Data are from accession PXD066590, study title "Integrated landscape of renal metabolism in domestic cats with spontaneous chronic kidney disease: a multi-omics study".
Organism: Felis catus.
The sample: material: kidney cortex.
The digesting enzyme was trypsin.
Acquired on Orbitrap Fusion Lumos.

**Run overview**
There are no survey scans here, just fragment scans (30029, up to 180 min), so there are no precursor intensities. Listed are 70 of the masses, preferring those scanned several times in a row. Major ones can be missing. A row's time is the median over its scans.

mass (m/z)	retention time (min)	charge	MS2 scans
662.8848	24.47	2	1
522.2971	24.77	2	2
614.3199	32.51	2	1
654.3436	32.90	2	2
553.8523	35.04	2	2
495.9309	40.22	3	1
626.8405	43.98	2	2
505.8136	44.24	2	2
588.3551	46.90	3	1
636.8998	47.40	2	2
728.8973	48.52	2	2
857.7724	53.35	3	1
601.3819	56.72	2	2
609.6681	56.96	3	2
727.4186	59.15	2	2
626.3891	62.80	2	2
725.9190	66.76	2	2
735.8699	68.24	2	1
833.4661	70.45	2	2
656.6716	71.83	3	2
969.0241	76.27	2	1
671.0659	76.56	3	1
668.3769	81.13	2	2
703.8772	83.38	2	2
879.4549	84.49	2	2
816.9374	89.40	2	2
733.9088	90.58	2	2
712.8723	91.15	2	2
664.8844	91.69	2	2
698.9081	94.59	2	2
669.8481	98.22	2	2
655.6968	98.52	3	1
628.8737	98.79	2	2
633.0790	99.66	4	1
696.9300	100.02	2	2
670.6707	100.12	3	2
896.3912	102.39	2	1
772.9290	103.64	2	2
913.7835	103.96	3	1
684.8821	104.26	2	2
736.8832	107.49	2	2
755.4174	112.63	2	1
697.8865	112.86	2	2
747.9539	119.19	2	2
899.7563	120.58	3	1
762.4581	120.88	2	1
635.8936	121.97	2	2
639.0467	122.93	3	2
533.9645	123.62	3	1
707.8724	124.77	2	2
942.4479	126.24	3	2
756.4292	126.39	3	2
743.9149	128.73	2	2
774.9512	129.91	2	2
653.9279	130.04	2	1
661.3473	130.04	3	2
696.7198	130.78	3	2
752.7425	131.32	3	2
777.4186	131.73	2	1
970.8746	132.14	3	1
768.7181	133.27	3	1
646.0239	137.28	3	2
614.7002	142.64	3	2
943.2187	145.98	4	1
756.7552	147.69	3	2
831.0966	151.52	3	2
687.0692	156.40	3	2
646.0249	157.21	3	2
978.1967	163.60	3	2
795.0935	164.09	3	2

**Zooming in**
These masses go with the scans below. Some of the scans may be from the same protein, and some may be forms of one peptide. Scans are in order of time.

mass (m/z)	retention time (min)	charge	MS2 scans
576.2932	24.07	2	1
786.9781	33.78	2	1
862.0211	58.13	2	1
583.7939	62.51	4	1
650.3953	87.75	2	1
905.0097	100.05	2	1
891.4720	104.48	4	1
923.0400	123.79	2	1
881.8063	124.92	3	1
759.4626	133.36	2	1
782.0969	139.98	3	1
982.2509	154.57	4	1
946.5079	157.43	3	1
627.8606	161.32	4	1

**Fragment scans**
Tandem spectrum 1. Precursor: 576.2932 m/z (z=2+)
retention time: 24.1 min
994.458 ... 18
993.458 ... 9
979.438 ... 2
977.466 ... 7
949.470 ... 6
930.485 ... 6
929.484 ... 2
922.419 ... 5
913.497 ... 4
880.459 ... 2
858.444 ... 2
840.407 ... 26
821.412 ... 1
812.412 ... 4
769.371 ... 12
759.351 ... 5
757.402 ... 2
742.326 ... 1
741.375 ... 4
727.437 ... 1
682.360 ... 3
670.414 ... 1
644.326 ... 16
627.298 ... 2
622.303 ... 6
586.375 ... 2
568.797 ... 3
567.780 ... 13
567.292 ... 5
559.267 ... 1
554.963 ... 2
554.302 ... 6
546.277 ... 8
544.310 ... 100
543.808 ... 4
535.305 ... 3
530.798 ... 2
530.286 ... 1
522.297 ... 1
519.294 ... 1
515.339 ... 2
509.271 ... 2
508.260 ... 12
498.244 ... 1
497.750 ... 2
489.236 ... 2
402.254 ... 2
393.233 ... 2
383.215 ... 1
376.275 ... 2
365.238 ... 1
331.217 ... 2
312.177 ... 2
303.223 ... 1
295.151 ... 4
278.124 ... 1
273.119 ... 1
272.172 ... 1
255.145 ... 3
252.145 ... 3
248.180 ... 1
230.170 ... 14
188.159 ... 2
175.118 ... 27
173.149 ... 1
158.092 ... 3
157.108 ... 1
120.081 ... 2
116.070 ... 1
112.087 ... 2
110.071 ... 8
Assignment: (tmt)-YDNFAHR
Chance of being right: 99%
Peak labels: 110.071 -> imm H; 112.087 -> imm R-NH3; 120.081 -> imm F; 157.108 -> y1-H2O; 158.092 -> y1-NH3; 175.118 -> y1; 230.170 -> tag ion; 295.151 -> y2-NH3; 312.177 -> y2; 365.238 -> a1; 383.215 -> y3; 393.233 -> b1; 489.236 -> b6++; 508.260 -> b2; 530.286 -> y4; 567.292 -> precursor-H2O++; 567.780 -> precursor-NH3++; 622.303 -> b3; 627.298 -> y5-NH3; 644.326 -> y5; 741.375 -> a4; 742.326 -> y6-NH3; 759.351 -> y6; 769.371 -> b4; 812.412 -> a5; 840.407 -> b5; 949.470 -> a6; 977.466 -> b6

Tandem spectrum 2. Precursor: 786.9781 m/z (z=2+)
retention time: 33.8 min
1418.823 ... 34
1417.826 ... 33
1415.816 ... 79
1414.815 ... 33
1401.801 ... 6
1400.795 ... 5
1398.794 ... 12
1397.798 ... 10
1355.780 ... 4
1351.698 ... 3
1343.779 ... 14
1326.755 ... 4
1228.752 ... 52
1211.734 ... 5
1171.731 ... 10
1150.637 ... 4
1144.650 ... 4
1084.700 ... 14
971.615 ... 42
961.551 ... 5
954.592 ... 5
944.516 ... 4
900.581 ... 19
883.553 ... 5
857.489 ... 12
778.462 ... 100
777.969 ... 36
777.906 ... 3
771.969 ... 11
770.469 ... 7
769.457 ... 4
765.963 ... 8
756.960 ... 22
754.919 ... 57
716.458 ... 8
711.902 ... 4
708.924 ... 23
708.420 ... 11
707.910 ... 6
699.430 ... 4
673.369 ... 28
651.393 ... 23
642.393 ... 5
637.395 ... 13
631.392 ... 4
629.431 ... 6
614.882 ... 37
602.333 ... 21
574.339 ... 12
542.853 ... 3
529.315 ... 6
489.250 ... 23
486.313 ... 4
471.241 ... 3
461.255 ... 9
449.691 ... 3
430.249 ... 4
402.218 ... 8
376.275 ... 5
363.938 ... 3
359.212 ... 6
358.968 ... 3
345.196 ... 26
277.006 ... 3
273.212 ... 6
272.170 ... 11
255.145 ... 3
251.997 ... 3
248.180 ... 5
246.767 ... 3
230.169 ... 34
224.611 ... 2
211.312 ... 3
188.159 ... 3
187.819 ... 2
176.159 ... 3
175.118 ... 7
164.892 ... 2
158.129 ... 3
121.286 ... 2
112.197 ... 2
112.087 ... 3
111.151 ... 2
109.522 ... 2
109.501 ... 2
Assignment: (tmt)-DGSIAIASK(tmt)PR
Chance of being right: 99%
Peak labels: 112.087 -> imm R-NH3; 175.118 -> y1; 230.169 -> tag ion; 255.145 -> y2-NH3; 272.170 -> y2; 345.196 -> b1; 402.218 -> b2; 461.255 -> a3; 471.241 -> b3-H2O; 486.313 -> y7++; 489.250 -> b3; 542.853 -> y8++; 574.339 -> a4; 602.333 -> b4; 614.882 -> y10++; 629.431 -> y3; 642.393 -> b9-H2O++; 651.393 -> b9++; 673.369 -> b5; 699.430 -> y4-NH3; 716.458 -> y4; 770.469 -> y5-NH3; 777.969 -> precursor-H2O++; 778.462 -> precursor-NH3++; 857.489 -> b7; 883.553 -> y6-NH3; 900.581 -> y6; 944.516 -> b8; 954.592 -> y7-NH3; 971.615 -> y7; 1084.700 -> y8; 1171.731 -> y9; 1211.734 -> y10-NH3; 1228.752 -> y10

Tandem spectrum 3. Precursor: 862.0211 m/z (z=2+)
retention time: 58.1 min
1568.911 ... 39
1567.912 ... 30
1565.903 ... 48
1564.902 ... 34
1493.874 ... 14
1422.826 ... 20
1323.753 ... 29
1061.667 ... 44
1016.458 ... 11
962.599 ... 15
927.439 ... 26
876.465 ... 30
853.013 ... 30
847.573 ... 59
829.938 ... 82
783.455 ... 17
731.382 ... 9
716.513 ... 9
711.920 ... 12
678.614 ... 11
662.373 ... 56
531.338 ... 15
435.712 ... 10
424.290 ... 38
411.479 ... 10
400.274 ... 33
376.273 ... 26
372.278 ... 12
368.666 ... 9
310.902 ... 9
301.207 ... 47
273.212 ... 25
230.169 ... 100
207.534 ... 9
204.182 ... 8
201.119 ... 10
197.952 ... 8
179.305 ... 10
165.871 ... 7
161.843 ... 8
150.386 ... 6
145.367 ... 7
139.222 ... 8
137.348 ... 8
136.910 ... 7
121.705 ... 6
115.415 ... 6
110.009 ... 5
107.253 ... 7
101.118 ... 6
Assignment: (tmt)-AVFDVDNK(tmt)K(tmt)
Chance of being right: 99%
Peak labels: 230.169 -> tag ion; 273.212 -> a1; 301.207 -> b1; 372.278 -> a2; 376.273 -> y1; 400.274 -> b2; 531.338 -> y5++; 662.373 -> b4; 711.920 -> y8++; 716.513 -> y2-NH3; 847.573 -> y3; 853.013 -> precursor-H2O++; 876.465 -> b6; 962.599 -> y4; 1061.667 -> y5; 1323.753 -> y7; 1422.826 -> y8

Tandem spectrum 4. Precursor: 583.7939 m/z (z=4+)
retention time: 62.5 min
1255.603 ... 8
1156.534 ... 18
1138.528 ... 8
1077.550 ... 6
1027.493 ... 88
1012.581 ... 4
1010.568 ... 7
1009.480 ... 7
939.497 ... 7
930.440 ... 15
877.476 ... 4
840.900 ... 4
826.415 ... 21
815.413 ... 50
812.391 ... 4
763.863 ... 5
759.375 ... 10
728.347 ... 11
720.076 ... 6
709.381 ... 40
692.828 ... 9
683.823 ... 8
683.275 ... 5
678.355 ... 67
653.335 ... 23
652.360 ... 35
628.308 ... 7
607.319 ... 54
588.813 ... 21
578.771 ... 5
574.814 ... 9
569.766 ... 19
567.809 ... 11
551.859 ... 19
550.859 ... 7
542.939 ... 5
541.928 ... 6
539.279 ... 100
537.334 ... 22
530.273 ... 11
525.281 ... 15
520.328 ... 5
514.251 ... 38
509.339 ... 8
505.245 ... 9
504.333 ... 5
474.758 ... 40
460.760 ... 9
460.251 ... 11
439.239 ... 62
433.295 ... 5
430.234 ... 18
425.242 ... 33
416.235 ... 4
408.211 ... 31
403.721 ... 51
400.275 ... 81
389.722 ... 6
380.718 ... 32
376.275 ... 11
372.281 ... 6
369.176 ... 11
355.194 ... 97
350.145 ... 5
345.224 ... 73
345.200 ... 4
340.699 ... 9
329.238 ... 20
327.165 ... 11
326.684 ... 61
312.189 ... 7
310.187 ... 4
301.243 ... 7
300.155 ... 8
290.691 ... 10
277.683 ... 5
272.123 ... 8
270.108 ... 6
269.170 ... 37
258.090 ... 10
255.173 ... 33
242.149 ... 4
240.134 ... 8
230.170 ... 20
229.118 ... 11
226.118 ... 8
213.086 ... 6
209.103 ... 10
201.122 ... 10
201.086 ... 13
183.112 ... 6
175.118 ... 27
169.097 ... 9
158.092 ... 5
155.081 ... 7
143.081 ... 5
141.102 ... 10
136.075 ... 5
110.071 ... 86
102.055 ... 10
Assignment: (tmt)-VAHDGPAAEVEPDHAFDGLR
Chance of being right: 99%
Peak labels: 102.055 -> imm E; 110.071 -> imm H; 141.102 -> PA-CO internal; 143.081 -> AA internal; 155.081 -> GP internal; 158.092 -> y1-NH3; 169.097 -> PA internal; 175.118 -> y1; 201.086 -> AE internal; 201.122 -> EV-CO internal; 209.103 -> AH internal; 213.086 -> PD internal; 226.118 -> GPA internal; 229.118 -> EV internal; 230.170 -> tag ion; 240.134 -> PAA internal; 269.170 -> b3++; 270.108 -> DGP internal; 272.123 -> AAE internal; 300.155 -> AEV internal; 301.243 -> a1; 326.684 -> b4++; 329.238 -> b1; 345.224 -> y3; 350.145 -> PDH internal; 355.194 -> b5++; 369.176 -> PAAE internal; 372.281 -> a2; 400.275 -> b2; 403.721 -> b6++; 408.211 -> y7++; 430.234 -> b7-H2O++; 439.239 -> b7++; 460.251 -> y4; 474.758 -> b8++; 505.245 -> y9-H2O++; 509.339 -> a3; 514.251 -> y9++; 530.273 -> b9-H2O++; 537.334 -> b3; 539.279 -> b9++; 541.928 -> y15+++; 569.766 -> y10-H2O++; 578.771 -> y10++; 588.813 -> b10++; 607.319 -> y5; 628.308 -> y11++; 652.360 -> b4; 653.335 -> b11++; 678.355 -> y6; 683.275 -> PDHAFD internal; 683.823 -> y12-H2O++; 692.828 -> y12++; 709.381 -> b5; 728.347 -> y13++; 759.375 -> b13++; 763.863 -> y14++; 812.391 -> y15++; 815.413 -> y7; 840.900 -> y16++; 877.476 -> b7; 930.440 -> y8; 1009.480 -> y9-H2O; 1027.493 -> y9; 1077.550 -> b9; 1138.528 -> y10-H2O; 1156.534 -> y10; 1255.603 -> y11

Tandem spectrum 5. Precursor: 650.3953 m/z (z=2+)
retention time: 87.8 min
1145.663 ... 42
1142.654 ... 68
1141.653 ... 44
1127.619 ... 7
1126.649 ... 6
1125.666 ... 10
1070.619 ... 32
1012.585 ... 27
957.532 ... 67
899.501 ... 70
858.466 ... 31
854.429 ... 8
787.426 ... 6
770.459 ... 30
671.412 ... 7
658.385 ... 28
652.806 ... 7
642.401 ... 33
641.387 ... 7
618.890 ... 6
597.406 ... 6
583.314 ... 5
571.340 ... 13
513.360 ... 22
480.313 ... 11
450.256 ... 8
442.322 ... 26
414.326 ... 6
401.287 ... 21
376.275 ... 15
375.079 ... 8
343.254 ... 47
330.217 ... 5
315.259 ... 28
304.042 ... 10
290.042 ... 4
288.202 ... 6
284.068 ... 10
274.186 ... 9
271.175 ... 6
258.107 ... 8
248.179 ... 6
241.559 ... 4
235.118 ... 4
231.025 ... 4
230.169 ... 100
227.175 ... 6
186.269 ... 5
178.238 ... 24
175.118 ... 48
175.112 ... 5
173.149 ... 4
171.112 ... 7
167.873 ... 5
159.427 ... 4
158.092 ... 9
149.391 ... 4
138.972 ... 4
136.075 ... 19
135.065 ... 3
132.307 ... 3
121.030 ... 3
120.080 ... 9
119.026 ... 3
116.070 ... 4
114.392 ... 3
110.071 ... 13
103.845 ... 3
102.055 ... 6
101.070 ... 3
Assignment: (tmt)-LVAEQELIR
Chance of being right: 99%
Peak labels: 101.070 -> imm Q; 102.055 -> imm E; 158.092 -> y1-NH3; 171.112 -> VA internal; 175.118 -> y1; 227.175 -> LI internal; 230.169 -> tag ion; 258.107 -> EQ internal; 271.175 -> y2-NH3; 288.202 -> y2; 315.259 -> a1; 343.254 -> b1; 401.287 -> y3; 414.326 -> a2; 442.322 -> b2; 513.360 -> b3; 641.387 -> precursor-H2O++; 642.401 -> b4; 658.385 -> y5; 770.459 -> b5; 787.426 -> y6; 858.466 -> y7; 899.501 -> b6; 957.532 -> y8; 1012.585 -> b7; 1125.666 -> b8

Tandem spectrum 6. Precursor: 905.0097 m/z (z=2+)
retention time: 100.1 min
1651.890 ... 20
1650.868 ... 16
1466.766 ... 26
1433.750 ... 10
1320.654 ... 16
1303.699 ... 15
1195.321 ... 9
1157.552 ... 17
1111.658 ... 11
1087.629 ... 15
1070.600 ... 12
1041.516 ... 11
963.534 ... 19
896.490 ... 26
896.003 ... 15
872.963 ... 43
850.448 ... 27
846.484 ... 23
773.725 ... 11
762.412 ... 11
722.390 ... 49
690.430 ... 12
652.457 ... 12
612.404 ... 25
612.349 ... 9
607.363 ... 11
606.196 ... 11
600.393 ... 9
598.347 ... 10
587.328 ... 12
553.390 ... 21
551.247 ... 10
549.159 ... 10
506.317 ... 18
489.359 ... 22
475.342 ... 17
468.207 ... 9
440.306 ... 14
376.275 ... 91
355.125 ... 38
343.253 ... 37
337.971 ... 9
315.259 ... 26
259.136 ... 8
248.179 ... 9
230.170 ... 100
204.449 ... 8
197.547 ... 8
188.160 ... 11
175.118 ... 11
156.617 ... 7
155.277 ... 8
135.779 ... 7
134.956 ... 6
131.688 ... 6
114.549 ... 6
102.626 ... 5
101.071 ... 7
Assignment: (tmt)-IYTDQLNNEIK(tmt)
Chance of being right: 99%
Peak labels: 101.071 -> imm Q; 230.170 -> tag ion; 315.259 -> a1; 343.253 -> b1; 376.275 -> y1; 489.359 -> y2; 506.317 -> b2; 600.393 -> y3-H2O; 607.363 -> b3; 722.390 -> b4; 846.484 -> y5; 850.448 -> b5; 896.003 -> precursor-H2O++; 896.490 -> precursor-NH3++; 963.534 -> b6; 1070.600 -> y7-NH3; 1087.629 -> y7; 1303.699 -> y9; 1320.654 -> b9; 1433.750 -> b10; 1466.766 -> y10

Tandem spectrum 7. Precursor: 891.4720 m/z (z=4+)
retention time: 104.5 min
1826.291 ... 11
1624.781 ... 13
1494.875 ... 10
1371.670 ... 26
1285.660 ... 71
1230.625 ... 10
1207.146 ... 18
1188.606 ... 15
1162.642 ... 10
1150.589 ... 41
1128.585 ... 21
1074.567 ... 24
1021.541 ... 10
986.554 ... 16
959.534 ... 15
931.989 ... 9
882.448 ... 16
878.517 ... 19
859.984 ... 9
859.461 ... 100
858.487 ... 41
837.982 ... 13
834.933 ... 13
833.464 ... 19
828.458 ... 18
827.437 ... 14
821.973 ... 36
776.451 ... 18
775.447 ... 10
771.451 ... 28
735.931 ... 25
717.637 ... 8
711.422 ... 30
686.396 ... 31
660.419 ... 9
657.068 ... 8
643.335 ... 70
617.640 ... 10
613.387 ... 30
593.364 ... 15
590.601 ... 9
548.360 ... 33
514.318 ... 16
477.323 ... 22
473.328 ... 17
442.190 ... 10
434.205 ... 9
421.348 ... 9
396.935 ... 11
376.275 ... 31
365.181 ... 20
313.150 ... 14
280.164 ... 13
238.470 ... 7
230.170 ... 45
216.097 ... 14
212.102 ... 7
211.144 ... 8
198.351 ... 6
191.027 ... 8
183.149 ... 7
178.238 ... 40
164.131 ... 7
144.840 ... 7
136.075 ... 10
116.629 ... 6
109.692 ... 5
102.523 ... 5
Assignment: (tmt)-AVNVYGTSEPSQESELTAVGEK(tmt)PEEPK(tmt)
Chance of being right: 99%
Peak labels: 136.075 -> imm Y; 230.170 -> tag ion; 313.150 -> PSQ internal; 376.275 -> y1; 434.205 -> NVYG internal; 442.190 -> EPSQ internal; 473.328 -> y2; 514.318 -> b3; 593.364 -> y6++; 613.387 -> b4; 686.396 -> y8++; 735.931 -> y9++; 771.451 -> y10++; 776.451 -> b5; 821.973 -> y11++; 828.458 -> y5; 833.464 -> b6; 878.517 -> y12++; 986.554 -> y14++; 1021.541 -> b8; 1150.589 -> b9; 1207.146 -> y18++; 1230.625 -> b10-NH3

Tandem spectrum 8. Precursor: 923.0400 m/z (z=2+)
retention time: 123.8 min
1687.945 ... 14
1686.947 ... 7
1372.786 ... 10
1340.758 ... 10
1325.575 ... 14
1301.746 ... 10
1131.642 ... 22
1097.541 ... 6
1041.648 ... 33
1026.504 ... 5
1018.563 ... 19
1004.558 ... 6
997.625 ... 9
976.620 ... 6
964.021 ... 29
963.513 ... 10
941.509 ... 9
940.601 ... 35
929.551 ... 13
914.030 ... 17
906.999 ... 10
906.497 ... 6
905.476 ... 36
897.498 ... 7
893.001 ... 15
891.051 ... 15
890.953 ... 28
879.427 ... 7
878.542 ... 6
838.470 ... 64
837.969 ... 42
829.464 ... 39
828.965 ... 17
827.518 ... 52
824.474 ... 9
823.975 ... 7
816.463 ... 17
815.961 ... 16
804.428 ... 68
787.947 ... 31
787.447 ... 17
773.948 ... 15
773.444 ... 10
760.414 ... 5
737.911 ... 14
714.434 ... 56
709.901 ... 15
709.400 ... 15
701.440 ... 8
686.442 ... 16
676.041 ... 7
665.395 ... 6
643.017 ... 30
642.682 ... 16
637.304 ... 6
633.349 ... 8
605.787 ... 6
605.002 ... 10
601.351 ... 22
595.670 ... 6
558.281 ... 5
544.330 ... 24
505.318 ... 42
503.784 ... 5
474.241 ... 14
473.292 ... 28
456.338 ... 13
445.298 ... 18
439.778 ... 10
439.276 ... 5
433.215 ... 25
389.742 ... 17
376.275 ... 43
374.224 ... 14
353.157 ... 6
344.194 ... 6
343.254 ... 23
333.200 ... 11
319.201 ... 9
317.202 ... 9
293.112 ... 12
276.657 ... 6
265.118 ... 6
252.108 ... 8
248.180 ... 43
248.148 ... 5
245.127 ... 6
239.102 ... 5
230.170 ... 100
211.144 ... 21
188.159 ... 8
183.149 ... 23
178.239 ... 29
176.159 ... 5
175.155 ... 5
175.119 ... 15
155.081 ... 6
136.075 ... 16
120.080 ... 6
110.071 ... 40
Assignment: (tmt)-SGVAGLLLTPSDEK(tmt)
Chance of being right: 99%
Peak labels: 230.170 -> tag ion; 317.202 -> b1; 374.224 -> b2; 376.275 -> y1; 445.298 -> a3; 473.292 -> b3; 505.318 -> y2; 544.330 -> b4; 601.351 -> b5; 686.442 -> a6; 714.434 -> b6; 804.428 -> y5; 827.518 -> b7; 905.476 -> y6; 914.030 -> precursor-H2O++; 940.601 -> b8; 1018.563 -> y7; 1041.648 -> b9; 1131.642 -> y8; 1301.746 -> y10; 1340.758 -> b12; 1372.786 -> y11

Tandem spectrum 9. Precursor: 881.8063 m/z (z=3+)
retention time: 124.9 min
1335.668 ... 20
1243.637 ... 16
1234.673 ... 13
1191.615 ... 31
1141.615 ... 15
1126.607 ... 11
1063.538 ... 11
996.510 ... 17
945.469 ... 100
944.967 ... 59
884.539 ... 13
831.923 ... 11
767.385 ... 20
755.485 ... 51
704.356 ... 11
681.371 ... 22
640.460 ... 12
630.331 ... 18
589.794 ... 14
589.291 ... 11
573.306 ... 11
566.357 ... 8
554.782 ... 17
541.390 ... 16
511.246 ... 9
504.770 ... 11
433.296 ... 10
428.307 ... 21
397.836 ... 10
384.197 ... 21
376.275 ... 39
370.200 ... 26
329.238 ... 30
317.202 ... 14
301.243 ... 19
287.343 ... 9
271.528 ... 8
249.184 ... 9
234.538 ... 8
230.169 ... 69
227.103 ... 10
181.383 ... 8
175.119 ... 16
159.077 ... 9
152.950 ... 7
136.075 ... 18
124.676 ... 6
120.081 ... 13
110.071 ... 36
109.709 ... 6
Assignment: (tmt)-VVIVDPETGK(tmt)EMSVYEAYR
Chance of being right: 85%
Next best: another sequence or form (15%)
Peak labels: 136.075 -> imm Y; 175.119 -> y1; 230.169 -> tag ion; 301.243 -> a1; 329.238 -> b1; 428.307 -> b2; 541.390 -> b3; 640.460 -> b4; 755.485 -> b5; 831.923 -> y12++; 944.967 -> y14++; 945.469 -> y14++ isotope

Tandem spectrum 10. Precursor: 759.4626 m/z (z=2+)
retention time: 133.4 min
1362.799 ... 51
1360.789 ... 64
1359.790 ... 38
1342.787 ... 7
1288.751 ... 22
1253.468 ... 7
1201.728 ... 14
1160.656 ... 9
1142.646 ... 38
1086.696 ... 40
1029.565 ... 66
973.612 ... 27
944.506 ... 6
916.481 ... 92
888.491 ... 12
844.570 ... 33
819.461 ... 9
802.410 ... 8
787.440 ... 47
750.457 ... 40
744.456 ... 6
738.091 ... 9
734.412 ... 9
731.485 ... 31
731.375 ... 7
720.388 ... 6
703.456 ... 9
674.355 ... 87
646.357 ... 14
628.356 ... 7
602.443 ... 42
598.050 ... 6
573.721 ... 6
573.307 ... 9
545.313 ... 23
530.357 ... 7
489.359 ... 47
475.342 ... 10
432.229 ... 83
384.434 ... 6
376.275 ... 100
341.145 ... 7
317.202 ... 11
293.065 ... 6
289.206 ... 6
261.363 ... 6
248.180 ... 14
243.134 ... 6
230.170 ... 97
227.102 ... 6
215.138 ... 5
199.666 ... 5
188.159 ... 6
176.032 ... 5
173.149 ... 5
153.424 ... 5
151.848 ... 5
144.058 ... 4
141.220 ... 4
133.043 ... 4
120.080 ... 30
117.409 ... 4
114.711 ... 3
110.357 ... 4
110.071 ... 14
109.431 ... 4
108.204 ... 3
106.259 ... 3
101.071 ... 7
Assignment: (tmt)-SDLEIELLK(tmt)
Chance of being right: 99%
Peak labels: 215.138 -> LE-CO internal; 230.170 -> tag ion; 243.134 -> LE internal; 289.206 -> a1; 317.202 -> b1; 376.275 -> y1; 432.229 -> b2; 489.359 -> y2; 545.313 -> b3; 602.443 -> y3; 646.357 -> a4; 674.355 -> b4; 731.485 -> y4; 750.457 -> precursor-H2O++; 787.440 -> b5; 844.570 -> y5; 888.491 -> a6; 916.481 -> b6; 973.612 -> y6; 1029.565 -> b7; 1086.696 -> y7; 1142.646 -> b8; 1201.728 -> y8

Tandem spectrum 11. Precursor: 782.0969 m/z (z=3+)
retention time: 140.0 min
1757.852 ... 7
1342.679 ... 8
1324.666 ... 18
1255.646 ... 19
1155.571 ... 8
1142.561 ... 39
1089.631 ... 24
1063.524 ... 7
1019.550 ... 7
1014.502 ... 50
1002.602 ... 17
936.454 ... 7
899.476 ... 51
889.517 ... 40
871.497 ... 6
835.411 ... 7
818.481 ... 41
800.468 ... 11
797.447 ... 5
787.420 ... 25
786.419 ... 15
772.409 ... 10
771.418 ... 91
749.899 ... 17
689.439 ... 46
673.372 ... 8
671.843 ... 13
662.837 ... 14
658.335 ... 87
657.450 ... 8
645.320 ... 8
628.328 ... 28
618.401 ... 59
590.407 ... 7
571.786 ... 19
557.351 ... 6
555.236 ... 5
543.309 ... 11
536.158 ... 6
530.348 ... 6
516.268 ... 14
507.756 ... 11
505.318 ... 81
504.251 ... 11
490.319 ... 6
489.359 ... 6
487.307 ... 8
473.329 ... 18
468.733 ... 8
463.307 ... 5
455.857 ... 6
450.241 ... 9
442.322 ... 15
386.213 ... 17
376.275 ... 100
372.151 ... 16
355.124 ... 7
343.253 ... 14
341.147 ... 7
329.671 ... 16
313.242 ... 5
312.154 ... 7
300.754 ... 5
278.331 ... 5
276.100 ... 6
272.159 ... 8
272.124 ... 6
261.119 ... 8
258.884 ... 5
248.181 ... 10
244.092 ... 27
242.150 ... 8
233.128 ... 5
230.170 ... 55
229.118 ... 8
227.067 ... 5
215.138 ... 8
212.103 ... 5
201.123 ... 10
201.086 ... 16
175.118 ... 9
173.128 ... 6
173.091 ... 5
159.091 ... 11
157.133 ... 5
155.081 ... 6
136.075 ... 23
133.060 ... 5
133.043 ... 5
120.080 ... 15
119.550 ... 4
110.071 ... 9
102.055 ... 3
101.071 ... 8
Assignment: (tmt)-GQQDIQDQLSLAEALEK(tmt)
Chance of being right: 99%
Peak labels: 101.071 -> imm Q; 102.055 -> imm E; 173.091 -> AE-CO internal; 173.128 -> LS-CO internal; 201.086 -> AE internal; 201.123 -> LS internal; 229.118 -> DI internal; 230.170 -> tag ion; 242.150 -> IQ internal; 244.092 -> QD internal; 272.124 -> AEA internal; 272.159 -> SLA internal; 372.151 -> QQD internal; 376.275 -> y1; 487.307 -> y2-H2O; 505.318 -> y2; 543.309 -> b3; 618.401 -> y3; 658.335 -> b4; 689.439 -> y4; 771.418 -> b5; 800.468 -> y5-H2O; 818.481 -> y5; 889.517 -> y6; 899.476 -> b6; 1002.602 -> y7; 1014.502 -> b7; 1089.631 -> y8; 1142.561 -> b8; 1255.646 -> b9; 1324.666 -> b10-H2O; 1342.679 -> b10

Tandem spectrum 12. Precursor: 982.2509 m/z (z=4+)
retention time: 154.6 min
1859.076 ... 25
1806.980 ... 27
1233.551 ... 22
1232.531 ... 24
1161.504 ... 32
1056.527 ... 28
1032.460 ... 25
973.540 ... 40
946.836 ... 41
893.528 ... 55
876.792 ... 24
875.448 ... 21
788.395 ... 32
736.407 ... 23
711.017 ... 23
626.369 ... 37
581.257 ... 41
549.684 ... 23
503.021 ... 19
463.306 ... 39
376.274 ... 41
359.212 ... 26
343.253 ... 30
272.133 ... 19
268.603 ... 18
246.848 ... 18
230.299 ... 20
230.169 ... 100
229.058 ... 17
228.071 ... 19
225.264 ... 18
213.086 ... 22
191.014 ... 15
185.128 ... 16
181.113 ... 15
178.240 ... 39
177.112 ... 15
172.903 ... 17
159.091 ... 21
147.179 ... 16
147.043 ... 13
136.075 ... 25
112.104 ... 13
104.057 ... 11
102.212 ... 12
Assignment: (tmt)-LDDQSEDEALELEGPLITPGSGSIYSSPGLYSK(tmt)
Chance of being right: 90%
Peak labels: 136.075 -> imm Y; 230.169 -> tag ion; 343.253 -> b1; 376.274 -> y1; 463.306 -> y2; 626.369 -> y3; 788.395 -> b5; 893.528 -> y6; 1032.460 -> b7; 1161.504 -> b8

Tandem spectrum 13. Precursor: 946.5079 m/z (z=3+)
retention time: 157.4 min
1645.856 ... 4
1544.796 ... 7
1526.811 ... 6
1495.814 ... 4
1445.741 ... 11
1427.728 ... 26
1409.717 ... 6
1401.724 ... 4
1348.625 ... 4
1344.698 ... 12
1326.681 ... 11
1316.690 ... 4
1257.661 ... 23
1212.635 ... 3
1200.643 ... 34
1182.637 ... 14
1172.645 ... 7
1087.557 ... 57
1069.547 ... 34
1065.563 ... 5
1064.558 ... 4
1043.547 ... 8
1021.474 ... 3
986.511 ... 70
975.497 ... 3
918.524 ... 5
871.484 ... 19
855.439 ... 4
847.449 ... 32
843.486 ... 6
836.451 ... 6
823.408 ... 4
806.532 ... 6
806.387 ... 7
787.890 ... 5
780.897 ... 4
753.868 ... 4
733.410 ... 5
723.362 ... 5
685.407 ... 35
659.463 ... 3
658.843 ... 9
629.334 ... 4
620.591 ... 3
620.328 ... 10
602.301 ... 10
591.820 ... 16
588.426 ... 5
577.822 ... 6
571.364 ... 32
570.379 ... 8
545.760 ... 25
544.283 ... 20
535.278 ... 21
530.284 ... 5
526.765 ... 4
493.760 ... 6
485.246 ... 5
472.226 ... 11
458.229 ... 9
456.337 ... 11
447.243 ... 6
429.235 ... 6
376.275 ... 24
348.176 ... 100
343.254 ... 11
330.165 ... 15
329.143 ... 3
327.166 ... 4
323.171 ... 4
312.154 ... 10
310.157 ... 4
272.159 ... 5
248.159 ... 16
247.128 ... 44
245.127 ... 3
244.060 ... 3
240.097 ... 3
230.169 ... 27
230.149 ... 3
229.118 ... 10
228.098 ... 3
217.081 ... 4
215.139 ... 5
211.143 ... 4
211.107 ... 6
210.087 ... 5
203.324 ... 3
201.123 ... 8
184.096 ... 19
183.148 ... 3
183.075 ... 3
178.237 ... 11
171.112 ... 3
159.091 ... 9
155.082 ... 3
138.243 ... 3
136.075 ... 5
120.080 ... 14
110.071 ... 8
Assignment: (tmt)-EFN(deam)GQHFILEEAITGDFALVK(tmt)
Chance of being right: 65%
Next best: (tmt)-EFNGQ(deam)HFILEEAITGDFALVK(tmt) (35%)
Localization is not certain.
Peak labels, taking the likeliest candidate: 110.071 -> imm H; 120.080 -> imm F; 230.169 -> tag ion; 376.275 -> y1; 472.226 -> b6++; 545.760 -> b7++; 588.426 -> y3; 602.301 -> b8++; 658.843 -> b9++; 659.463 -> y4; 723.362 -> b10++; 787.890 -> b11++; 806.387 -> b5; 806.532 -> y5; 823.408 -> b12++; 1316.690 -> b9

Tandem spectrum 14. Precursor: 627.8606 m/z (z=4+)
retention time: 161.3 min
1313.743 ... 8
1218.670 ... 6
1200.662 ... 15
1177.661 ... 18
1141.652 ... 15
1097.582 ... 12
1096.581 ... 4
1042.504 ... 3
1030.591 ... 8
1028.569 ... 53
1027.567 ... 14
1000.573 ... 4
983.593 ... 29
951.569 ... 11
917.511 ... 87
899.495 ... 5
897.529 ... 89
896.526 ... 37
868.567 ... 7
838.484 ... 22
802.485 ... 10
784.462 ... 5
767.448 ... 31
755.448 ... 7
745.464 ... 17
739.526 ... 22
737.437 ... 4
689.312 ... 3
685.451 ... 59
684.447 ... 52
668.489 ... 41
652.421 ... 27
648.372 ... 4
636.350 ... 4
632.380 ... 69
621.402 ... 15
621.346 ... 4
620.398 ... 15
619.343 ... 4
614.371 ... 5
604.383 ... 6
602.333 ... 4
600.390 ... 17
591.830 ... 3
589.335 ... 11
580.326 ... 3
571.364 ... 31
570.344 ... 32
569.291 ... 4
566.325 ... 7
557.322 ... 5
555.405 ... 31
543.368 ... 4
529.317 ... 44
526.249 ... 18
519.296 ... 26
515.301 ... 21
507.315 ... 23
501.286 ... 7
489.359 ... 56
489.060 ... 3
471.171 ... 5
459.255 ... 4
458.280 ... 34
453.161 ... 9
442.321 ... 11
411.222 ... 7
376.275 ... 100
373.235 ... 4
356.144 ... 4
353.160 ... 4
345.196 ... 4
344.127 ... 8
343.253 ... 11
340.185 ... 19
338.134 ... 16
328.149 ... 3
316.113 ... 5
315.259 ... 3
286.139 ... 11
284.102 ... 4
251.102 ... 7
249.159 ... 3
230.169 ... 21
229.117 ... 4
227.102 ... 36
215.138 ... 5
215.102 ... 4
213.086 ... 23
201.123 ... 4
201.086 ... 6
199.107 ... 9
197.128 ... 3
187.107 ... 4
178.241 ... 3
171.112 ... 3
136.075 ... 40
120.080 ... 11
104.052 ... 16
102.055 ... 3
Assignment: (tmt)-TSTILGDITSIPELADYIK(tmt)
Chance of being right: 99%
Peak labels: 102.055 -> imm E; 136.075 -> imm Y; 230.169 -> tag ion; 286.139 -> LGD internal; 340.185 -> IPE internal; 376.275 -> y1; 411.222 -> PELA internal; 489.359 -> y2; 501.286 -> b3-H2O; 519.296 -> b3; 526.249 -> PELAD internal; 580.326 -> y8-H2O++; 589.335 -> y8++; 604.383 -> a4; 614.371 -> b4-H2O; 632.380 -> b4; 652.421 -> y3; 689.312 -> PELADY internal; 745.464 -> b5; 767.448 -> y4; 802.485 -> b6; 838.484 -> y5; 899.495 -> b7-H2O; 917.511 -> b7; 951.569 -> y6; 1030.591 -> b8; 1177.661 -> y8; 1200.662 -> b10-H2O; 1218.670 -> b10; 1313.743 -> b11-H2O

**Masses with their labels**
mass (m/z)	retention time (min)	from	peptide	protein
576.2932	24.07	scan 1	(tmt)-YDNFAHR	NIPSNAP3B
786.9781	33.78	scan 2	(tmt)-DGSIAIASK(tmt)PR	OXCT1
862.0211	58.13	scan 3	(tmt)-AVFDVDNK(tmt)K(tmt)	OXCT1
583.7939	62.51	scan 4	(tmt)-VAHDGPAAEVEPDHAFDGLR	PYGM
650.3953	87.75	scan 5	(tmt)-LVAEQELIR	PYGM
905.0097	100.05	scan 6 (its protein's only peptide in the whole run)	(tmt)-IYTDQLNNEIK(tmt)	AIG1-type G domain-containing protein (A0ABI8AAK3) (rests on one peptide)
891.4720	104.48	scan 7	(tmt)-AVNVYGTSEPSQESELTAVGEK(tmt)PEEPK(tmt)	MYLK
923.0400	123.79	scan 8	(tmt)-SGVAGLLLTPSDEK(tmt)	PYGM
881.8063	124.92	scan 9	(tmt)-VVIVDPETGK(tmt)EMSVYEAYR	PYGM
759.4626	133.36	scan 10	(tmt)-SDLEIELLK(tmt)	FAM107B
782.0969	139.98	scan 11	(tmt)-GQQDIQDQLSLAEALEK(tmt)	MX1
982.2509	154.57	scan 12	(tmt)-LDDQSEDEALELEGPLITPGSGSIYSSPGLYSK(tmt)	FERMT2
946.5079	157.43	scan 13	(tmt)-EFN(deam)GQHFILEEAITGDFALVK(tmt) (site uncertain)	OXCT1
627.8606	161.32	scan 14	(tmt)-TSTILGDITSIPELADYIK(tmt)	FERMT2

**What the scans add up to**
- Scans 2, 3 and 13: 3 peptides of Succinyl-CoA:3-ketoacid-coenzyme A transferase (OXCT1, A0ABI7Z214). These scans cover residues 177-187, 191-211 and 474-482 of its 520 residues.
- Scans 4, 5, 8 and 9: 4 peptides of Plectin (PYGM, A0ABI7VTX6). These scans cover residues 2095-2103, 3017-3036, 3082-3095 and 4527-4545 of its 4933 residues.
- Scans 12 and 14: 2 peptides of PH domain-containing protein (FERMT2, A0ABI7WSM4). These scans cover residues 155-187 and 362-380 of its 633 residues.